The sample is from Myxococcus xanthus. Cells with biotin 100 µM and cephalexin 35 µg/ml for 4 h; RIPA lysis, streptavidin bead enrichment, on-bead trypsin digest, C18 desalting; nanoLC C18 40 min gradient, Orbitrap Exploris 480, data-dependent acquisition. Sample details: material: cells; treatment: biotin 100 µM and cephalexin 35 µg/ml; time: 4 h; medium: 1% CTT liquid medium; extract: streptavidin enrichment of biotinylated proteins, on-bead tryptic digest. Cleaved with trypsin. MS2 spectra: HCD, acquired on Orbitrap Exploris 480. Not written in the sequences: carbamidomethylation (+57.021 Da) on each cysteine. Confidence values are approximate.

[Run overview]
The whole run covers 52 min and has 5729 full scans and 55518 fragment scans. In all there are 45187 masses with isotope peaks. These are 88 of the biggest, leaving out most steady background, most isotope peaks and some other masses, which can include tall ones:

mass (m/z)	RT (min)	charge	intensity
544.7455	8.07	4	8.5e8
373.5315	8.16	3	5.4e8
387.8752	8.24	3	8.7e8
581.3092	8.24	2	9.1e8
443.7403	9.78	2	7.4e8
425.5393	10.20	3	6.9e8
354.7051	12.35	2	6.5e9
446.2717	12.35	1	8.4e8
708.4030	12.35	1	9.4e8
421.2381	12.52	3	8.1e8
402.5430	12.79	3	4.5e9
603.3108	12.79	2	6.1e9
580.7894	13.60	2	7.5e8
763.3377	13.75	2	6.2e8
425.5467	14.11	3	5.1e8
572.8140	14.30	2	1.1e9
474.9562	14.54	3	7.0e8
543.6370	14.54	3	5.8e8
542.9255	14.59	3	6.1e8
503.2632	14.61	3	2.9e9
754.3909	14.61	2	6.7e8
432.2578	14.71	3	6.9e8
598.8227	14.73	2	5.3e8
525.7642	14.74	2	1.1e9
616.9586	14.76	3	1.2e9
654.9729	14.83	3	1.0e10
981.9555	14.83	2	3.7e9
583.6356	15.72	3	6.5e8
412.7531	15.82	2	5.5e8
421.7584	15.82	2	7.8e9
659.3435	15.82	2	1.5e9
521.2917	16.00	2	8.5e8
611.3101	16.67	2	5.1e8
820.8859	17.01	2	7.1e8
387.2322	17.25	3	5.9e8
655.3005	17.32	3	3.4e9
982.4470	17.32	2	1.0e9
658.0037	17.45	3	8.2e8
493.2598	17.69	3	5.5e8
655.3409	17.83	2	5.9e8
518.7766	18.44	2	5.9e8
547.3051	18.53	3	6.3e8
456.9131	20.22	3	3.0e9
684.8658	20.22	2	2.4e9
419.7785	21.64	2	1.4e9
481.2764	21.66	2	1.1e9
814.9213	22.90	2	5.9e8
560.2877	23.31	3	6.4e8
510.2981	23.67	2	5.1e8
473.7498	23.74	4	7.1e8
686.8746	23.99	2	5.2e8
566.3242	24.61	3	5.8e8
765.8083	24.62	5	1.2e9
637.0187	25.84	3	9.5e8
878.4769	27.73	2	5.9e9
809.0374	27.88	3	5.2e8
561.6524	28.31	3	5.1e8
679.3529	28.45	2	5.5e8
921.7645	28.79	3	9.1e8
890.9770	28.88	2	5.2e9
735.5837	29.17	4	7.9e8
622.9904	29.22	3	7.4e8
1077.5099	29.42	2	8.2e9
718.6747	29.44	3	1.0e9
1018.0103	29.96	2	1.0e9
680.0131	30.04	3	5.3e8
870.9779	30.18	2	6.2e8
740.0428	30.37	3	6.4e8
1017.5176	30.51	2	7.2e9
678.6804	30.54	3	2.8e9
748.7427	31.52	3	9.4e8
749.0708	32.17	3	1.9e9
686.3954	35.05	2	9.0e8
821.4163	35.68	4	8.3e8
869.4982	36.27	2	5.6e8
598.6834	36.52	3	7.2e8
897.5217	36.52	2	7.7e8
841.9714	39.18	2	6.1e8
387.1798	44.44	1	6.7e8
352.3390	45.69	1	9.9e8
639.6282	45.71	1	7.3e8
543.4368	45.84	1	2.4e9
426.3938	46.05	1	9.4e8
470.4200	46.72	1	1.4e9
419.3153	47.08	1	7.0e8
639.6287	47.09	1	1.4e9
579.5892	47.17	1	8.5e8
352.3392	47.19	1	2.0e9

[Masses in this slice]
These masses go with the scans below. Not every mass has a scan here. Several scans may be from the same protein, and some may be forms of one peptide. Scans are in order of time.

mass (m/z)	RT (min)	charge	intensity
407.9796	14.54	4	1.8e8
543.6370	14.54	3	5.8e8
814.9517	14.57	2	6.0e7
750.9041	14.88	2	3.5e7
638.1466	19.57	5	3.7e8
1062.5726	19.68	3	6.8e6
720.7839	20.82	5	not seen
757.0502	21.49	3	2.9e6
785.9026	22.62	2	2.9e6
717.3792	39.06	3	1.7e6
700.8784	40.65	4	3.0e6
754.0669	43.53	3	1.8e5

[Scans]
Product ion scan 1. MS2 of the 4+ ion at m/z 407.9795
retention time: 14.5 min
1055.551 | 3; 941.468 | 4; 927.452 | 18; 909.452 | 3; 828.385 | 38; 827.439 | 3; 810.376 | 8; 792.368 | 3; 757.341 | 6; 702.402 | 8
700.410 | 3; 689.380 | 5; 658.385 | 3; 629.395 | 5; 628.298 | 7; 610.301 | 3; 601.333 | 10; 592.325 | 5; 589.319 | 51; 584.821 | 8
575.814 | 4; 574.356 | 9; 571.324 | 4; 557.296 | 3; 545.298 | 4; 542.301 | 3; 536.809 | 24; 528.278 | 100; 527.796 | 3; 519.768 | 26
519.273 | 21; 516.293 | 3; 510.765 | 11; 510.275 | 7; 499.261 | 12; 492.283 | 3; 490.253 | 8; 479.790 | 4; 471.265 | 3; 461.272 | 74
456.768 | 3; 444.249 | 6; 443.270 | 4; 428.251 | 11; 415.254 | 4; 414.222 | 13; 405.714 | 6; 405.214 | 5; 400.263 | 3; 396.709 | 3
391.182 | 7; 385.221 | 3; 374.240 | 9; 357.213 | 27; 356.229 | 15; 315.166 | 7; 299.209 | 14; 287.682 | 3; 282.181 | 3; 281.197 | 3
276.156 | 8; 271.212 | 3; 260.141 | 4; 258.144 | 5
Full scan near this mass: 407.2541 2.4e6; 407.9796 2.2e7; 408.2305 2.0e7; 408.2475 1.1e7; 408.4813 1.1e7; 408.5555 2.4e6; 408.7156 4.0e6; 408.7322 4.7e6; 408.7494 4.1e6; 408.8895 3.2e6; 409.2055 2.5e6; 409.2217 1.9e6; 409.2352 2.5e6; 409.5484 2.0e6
ID: KVAEENRLDISQVK [99%]
What each peak is:
mz,ion
271.212,a3
281.197,b3-H2O
282.181,b3-NH3
287.682,y5++
299.209,b3
315.166,internal SQV
356.229,y3-H2O
357.213,y3-NH3
374.240,y3
385.221,internal RLD
405.214,b7-H2O++
414.222,b7++
428.251,b4
444.249,y4-NH3
461.272,y4
479.790,y8++
499.261,internal NRLD
519.273,b9-H2O++
519.768,b9-NH3++
528.278,b9++
536.809,y9++
557.296,b5
574.356,y5
575.814,b10-H2O++
584.821,b10++
592.325,y10-H2O++
601.333,y10++
689.380,y6
827.439,b7
1055.551,b9
Apparently also in the isolation window: LIVVDEK (2+), giving y2 276.156, y3 391.182, y4 490.253, y5 589.319, y6 702.402

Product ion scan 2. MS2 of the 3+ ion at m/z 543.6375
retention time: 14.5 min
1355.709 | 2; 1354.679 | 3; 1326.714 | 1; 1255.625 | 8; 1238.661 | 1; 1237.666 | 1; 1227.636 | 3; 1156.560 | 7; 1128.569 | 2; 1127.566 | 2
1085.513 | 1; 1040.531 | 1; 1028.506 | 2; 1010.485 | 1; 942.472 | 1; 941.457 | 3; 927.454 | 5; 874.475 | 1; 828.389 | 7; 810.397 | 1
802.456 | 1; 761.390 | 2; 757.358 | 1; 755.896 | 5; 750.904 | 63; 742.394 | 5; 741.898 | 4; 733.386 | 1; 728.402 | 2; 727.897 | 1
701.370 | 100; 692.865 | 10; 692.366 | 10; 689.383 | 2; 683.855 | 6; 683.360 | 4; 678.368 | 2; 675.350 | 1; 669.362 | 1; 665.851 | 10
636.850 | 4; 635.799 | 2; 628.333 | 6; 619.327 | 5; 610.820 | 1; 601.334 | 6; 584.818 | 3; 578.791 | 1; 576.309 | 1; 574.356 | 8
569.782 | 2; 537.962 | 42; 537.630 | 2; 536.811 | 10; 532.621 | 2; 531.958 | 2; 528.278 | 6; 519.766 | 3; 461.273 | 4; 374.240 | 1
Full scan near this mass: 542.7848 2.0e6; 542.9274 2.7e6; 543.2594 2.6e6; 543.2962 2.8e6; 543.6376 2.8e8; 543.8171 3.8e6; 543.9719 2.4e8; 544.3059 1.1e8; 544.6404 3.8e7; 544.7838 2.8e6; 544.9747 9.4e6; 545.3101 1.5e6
The same neutral mass as scan 1, in a different charge state and at about the same time. The peaks in common include that scan's b9++, b10++, y3, y4, y5, y6, y9++ and y10++.
ID: KVAEENRLDISQVK [99%]
What each peak is:
mz,ion
374.240,y3
461.273,y4
519.766,b9-NH3++
528.278,b9++
536.811,y9++
537.630,precursor-H2O+++
537.962,precursor-NH3+++
574.356,y5
576.309,b10-NH3++
584.818,b10++
601.334,y10++
619.327,b11-H2O++
628.333,b11++
665.851,y11++
683.360,b12-H2O++
683.855,b12-NH3++
689.383,y6
692.366,b12++
692.865,b12++ isotope
701.370,y12++
733.386,b13-NH3++
741.898,b13++
742.394,y13-NH3++
750.904,y13++

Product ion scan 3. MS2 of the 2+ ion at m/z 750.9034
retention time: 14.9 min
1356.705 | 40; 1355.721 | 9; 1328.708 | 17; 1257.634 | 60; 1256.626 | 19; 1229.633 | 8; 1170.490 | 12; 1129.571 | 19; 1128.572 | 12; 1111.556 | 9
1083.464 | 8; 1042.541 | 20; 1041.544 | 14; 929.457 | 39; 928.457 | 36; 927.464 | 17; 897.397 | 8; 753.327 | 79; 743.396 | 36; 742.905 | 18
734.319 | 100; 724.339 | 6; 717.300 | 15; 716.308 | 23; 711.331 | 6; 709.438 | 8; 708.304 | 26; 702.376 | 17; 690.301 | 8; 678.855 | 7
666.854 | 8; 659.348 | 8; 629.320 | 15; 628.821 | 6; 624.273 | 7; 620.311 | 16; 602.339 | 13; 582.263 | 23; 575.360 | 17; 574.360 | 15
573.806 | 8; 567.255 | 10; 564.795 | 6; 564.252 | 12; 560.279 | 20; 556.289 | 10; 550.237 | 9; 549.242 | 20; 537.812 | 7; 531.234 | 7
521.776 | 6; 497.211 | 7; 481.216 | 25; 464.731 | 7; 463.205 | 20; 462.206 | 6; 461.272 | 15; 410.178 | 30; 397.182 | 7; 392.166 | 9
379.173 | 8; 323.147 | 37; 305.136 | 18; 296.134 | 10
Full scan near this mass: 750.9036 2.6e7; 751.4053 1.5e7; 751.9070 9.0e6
Against scan 1, this peptide measures about 128.10 Da lighter. The peaks in common include scan 1's y4 and y5. Moved by the same mass: that scan's b9 to 927.464 (b8 here).
ID: VAEENRLDISQVK [60%]
What each peak is:
mz,ion
461.272,y4
574.360,y5
927.464,b8

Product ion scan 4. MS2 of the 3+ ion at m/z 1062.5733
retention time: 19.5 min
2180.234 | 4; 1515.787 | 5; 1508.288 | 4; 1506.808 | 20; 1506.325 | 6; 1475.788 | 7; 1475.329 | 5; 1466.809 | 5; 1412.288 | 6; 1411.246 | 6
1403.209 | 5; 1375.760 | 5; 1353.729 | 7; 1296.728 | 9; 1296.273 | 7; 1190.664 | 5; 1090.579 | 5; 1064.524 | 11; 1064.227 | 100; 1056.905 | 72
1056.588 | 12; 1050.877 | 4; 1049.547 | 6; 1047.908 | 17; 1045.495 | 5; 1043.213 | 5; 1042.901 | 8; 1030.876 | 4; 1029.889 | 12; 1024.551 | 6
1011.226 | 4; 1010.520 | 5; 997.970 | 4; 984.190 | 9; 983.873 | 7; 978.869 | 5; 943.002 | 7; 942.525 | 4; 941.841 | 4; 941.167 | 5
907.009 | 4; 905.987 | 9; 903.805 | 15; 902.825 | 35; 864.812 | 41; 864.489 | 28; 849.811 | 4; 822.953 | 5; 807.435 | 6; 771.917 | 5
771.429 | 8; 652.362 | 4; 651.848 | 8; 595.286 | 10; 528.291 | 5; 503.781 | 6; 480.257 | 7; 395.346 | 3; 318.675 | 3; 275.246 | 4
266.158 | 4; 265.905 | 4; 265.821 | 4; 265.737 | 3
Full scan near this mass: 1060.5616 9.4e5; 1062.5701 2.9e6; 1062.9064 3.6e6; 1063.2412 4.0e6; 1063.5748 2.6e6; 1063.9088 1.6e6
ID: VHKDDVLGQLNRPATPAAPAQPAGPRPNAAR [90%]
What each peak is:
mz,ion
480.257,b4
503.781,y10++
528.291,y5
595.286,b5
651.848,y13++
771.429,y16++
807.435,b7
822.953,b15++
905.987,y19++
941.167,y28+++
942.525,b18++
1056.588,precursor-H2O+++
1056.905,precursor-NH3+++
1090.579,b21++
1353.729,y27++
1375.760,b12
1411.246,y28++
1506.325,b30++

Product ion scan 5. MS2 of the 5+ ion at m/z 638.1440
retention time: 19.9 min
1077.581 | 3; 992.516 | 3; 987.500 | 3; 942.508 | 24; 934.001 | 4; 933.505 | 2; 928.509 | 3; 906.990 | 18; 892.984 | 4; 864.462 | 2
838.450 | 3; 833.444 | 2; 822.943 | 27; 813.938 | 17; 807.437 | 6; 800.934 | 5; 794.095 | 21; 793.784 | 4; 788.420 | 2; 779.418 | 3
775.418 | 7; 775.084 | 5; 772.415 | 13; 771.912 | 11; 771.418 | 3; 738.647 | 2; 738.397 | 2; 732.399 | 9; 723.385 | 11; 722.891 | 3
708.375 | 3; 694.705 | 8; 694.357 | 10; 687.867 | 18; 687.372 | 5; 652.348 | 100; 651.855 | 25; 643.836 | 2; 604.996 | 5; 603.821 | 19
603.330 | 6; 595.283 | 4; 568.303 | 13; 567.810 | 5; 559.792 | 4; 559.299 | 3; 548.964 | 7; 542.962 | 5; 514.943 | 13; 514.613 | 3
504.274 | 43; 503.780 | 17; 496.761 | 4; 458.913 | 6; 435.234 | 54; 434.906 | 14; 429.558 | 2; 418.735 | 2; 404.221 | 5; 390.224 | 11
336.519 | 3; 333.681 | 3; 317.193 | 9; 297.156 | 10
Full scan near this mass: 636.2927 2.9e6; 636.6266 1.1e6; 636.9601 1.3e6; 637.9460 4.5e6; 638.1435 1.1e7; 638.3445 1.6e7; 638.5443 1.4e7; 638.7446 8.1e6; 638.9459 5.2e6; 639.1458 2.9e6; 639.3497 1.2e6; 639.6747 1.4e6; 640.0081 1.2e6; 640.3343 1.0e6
Relative to scan 4, this peptide measures about 0.99 Da heavier. Shared peaks include that scan's b5, b7, b15++ and b18++. Moved by the same mass, divided by the ion's charge: that scan's y10++ to 504.274, y13++ to 652.348, y16++ to 771.912.
ID: VHKDDVLGQLNRPATPAAPAQPAGPRPN[Deamidated]AAR [80%]
What each peak is:
mz,ion
297.156,internal PAQ
317.193,y3
336.519,y10+++
404.221,b7++
435.234,y13+++
458.913,y14+++
496.761,b9++
504.274,y10++
514.943,y16+++
548.964,b15+++
559.792,y11-NH3++
568.303,y11++
595.283,b5
603.821,y12++
604.996,b17+++
643.836,y13-NH3++
652.348,y13++
687.867,y14++
694.357,b6
694.705,y21+++
723.385,y15++
732.399,y22+++
771.912,y16++
772.415,b14++
775.084,y23+++
775.418,y23+++ isotope
794.095,y24+++
807.437,b7
813.938,b15-H2O++
822.943,b15++
864.462,b8
906.990,b17++
933.505,b18-H2O++
934.001,b18-NH3++
942.508,b18++
992.516,b9

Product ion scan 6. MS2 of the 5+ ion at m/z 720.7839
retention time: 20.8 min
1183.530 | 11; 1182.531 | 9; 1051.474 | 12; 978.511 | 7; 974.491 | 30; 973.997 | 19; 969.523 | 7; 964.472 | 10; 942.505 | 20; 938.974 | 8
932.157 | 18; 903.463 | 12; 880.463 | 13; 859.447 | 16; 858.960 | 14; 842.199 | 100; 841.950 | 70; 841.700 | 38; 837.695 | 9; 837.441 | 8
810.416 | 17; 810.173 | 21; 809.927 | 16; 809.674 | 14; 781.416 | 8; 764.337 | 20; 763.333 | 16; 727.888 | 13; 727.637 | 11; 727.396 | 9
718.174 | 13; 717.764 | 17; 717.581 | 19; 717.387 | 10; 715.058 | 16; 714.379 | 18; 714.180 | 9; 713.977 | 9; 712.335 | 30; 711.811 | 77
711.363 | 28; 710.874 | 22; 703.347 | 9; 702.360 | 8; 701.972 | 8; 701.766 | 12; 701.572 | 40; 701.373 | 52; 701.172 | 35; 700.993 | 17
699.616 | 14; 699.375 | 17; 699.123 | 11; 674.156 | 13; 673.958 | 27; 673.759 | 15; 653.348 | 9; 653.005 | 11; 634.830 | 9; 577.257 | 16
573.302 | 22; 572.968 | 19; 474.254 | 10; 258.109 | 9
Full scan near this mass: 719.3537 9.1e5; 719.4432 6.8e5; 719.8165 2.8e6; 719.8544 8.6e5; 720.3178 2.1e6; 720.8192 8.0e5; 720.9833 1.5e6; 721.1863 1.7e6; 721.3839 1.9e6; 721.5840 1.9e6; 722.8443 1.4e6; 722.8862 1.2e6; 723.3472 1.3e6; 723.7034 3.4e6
Against scan 4, the neutral mass is about 414.19 Da heavier. The peaks in common include that scan's b18++. Moved by the same mass, divided by the ion's charge: scan 4's y10++ to 710.874 (y13++ here), y13++ to 858.960 (y16++ here), y16++ to 978.511 (y19++ here).
ID: VHKDDVLGQLNRPATPAAPAQPAGPRPNAAREER [60%]
What each peak is:
mz,ion
474.254,y13+++
572.968,y16+++
573.302,y16+++ isotope
653.348,y12-H2O++
702.360,y13-NH3++
710.874,y13++
717.387,precursor-NH3^5
717.581,precursor-NH3^5 isotope
727.396,b21+++
727.888,b13-H2O++
810.416,y15++
858.960,y16++
942.505,b18++
969.523,y28+++
974.491,b9-H2O
978.511,y19++

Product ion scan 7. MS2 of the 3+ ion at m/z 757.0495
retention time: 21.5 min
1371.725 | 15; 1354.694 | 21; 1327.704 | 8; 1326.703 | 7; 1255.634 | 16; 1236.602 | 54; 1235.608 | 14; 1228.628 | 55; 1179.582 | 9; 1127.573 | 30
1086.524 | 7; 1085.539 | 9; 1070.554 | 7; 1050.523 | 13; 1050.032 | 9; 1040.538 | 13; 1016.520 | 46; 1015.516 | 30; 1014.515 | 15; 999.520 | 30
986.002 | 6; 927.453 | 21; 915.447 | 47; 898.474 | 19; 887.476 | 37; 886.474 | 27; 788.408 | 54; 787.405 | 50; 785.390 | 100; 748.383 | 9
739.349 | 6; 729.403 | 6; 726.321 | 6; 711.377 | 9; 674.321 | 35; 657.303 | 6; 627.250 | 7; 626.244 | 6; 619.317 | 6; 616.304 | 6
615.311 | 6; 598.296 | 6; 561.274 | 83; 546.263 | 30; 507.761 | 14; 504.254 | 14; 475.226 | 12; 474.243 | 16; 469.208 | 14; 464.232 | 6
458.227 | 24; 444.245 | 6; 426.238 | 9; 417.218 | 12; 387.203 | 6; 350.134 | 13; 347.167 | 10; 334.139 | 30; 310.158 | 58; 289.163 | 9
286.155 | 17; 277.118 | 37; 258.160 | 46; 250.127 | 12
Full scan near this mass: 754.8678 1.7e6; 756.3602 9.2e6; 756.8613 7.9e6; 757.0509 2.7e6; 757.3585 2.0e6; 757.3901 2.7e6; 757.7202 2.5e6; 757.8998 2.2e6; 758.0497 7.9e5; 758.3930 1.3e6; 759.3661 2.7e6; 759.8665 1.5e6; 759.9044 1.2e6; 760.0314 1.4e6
ID: VAEENRLDISQVK[Biotin]GSGAGGR [90%]
What each peak is:
mz,ion
289.163,y3
417.218,y5
458.227,y8++
464.232,b8++
504.254,y6
507.761,y9++
561.274,y7
615.311,y11++
619.317,b11-H2O++
915.447,y8
927.453,b8
1014.515,y9
1040.538,b9
1085.539,y19++
1127.573,b10
1255.634,b11
1326.703,a12
1327.704,a12 isotope
1354.694,b12

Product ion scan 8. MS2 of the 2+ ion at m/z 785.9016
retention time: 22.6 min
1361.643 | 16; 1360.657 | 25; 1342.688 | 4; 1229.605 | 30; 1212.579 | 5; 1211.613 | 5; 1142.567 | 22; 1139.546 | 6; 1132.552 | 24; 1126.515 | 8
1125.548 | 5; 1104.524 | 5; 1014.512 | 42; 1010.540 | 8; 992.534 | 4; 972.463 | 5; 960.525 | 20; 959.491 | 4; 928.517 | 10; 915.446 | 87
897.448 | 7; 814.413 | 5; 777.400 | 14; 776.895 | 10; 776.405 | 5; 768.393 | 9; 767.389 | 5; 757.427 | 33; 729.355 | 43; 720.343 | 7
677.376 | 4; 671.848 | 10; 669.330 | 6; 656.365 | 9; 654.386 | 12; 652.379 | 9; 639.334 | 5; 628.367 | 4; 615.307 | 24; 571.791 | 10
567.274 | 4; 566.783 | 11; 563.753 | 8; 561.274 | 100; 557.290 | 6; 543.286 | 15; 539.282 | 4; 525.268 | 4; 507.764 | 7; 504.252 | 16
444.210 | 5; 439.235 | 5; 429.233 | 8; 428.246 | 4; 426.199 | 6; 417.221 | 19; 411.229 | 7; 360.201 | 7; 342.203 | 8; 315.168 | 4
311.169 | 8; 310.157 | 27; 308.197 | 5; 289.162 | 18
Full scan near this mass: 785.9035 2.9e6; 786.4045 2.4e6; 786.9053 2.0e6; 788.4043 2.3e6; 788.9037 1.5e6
Relative to scan 7, the neutral mass is about 698.34 Da lighter. Recurring here: scan 7's y3, y5, y6, y7, y8, y9, y9++ and y11++. Moved by the same mass: that scan's b9 to 342.203 (b3 here), b10 to 429.233 (b4 here), b11 to 557.290 (b5 here), b12 to 656.365 (b6 here).
ID: LDISQVK[Biotin]GSGAGGR [90%]
What each peak is:
mz,ion
289.162,y3
315.168,internal SQV
342.203,b3
360.201,y4
417.221,y5
429.233,b4
444.210,internal DISQ
504.252,y6
507.764,y9++
539.282,b5-H2O
557.290,b5
561.274,y7
571.791,y10++
615.307,y11++
628.367,a6
639.334,b6-NH3
656.365,b6
671.848,y12++
729.355,y13++
776.895,precursor-H2O++
777.400,precursor-H2O++ isotope
915.446,y8
1010.540,b7
1014.512,y9
1125.548,y10-NH3
1142.567,y10
1211.613,b10
1212.579,y11-NH3
1229.605,y11
1342.688,y12

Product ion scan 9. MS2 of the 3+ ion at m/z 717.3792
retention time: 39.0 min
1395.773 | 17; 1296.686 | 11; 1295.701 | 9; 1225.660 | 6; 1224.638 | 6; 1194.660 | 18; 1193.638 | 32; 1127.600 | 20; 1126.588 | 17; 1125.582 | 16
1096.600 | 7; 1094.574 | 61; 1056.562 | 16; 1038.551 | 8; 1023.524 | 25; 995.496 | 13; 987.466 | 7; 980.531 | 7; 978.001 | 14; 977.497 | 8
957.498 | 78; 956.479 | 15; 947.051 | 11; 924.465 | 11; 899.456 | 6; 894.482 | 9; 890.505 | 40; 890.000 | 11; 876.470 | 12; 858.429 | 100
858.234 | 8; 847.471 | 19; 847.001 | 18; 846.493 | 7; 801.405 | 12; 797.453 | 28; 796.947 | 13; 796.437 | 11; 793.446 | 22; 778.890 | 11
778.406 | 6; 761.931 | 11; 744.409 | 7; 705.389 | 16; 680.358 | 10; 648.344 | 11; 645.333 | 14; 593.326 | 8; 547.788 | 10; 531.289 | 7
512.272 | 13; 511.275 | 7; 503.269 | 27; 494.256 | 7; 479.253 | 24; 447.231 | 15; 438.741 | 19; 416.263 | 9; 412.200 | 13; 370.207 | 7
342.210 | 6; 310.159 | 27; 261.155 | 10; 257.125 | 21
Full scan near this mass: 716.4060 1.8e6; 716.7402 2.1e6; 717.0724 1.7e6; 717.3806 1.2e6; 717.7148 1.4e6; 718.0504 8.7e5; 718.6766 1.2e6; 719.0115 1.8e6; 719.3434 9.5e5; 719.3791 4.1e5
ID: VPPLGESITEAVVGK[Biotin]WNK [90%]
What each peak is:
mz,ion
261.155,y2
412.200,internal GK[Biotin]
447.231,y3
479.253,y6++
494.256,internal PPLGE
593.326,b6
680.358,b7
793.446,b8
801.405,y4
858.429,y5
876.470,b9-H2O
894.482,b9
957.498,y6
977.497,y16++
978.001,y16++ isotope
1023.524,b10
1056.562,y7
1094.574,b11
1127.600,y8
1193.638,b12

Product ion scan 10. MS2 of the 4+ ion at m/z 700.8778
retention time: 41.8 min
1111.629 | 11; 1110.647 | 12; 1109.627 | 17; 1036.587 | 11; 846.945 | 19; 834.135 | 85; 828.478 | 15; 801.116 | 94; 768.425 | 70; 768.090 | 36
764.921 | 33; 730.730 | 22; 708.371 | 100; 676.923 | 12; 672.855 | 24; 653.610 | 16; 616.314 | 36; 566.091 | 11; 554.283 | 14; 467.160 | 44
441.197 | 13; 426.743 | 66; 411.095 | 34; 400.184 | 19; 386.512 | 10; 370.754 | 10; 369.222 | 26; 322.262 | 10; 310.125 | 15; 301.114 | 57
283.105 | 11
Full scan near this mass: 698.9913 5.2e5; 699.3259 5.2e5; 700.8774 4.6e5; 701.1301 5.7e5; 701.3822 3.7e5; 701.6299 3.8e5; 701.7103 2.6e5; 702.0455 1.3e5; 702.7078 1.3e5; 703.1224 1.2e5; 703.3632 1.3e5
ID: DGQVVIRPIMYIALTYDHRLVDGR [70%]; DGQVVIRPIM[Oxidation]FIALTYDHRLVDGR [20%]
What each peak is, assuming the first:
mz,ion
283.105,b3-H2O
301.114,b3
400.184,b4
426.743,y7++
616.314,y10++
672.855,y11++
708.371,y12++
764.921,y13++
768.090,y19+++
768.425,b7
801.116,y20+++
834.135,y21+++
1109.627,b10

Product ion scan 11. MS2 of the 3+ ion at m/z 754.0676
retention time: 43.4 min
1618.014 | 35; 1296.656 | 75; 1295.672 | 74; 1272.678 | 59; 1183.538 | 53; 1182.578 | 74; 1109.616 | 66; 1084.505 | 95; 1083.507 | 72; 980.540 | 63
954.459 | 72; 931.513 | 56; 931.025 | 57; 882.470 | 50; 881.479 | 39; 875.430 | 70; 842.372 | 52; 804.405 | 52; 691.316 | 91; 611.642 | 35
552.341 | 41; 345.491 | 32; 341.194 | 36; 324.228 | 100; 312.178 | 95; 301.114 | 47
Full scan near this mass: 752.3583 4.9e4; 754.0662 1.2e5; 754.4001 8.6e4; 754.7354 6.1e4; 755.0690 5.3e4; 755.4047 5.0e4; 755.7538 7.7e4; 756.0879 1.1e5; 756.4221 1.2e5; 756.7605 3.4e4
ID: DGQVVIRPIMYIALTYDHR [85%]
What each peak is:
mz,ion
301.114,b3
312.178,y2
691.316,y5
804.405,y6
875.430,y7
881.479,y14++
980.540,y16++
1109.616,b10
1272.678,b11

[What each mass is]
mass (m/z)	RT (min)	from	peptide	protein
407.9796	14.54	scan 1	KVAEENRLDISQVK	sucB
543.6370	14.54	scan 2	KVAEENRLDISQVK	sucB
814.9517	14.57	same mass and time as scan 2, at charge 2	KVAEENRLDISQVK	sucB
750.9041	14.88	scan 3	VAEENRLDISQVK (uncertain)	sucB, if the peptide is right
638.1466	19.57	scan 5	VHKDDVLGQLNRPATPAAPAQPAGPRPN[Deamidated]AAR (uncertain)	sucB, if the peptide is right
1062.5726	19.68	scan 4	VHKDDVLGQLNRPATPAAPAQPAGPRPNAAR	sucB
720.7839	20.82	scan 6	VHKDDVLGQLNRPATPAAPAQPAGPRPNAAREER (uncertain)	sucB, if the peptide is right
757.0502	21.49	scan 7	VAEENRLDISQVK[Biotin]GSGAGGR	sucB
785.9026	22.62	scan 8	LDISQVK[Biotin]GSGAGGR	sucB
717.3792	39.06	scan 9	VPPLGESITEAVVGK[Biotin]WNK	sucB
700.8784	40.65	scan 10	DGQVVIRPIMYIALTYDHRLVDGR (uncertain)	sucB, if the peptide is right
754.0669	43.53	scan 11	DGQVVIRPIMYIALTYDHR	sucB

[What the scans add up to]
- Scans 1, 2, 4, 7, 8, 9 and 11: 6 peptides of Dihydrolipoyllysine-residue succinyltransferase component of 2-oxoglutarate dehydrogenase complex (sucB, Q1CZK2). These scans cover residues 7-24, 117-168 and 352-370 of its 398 residues. Scans 3, 5, 6 and 10 may belong here too.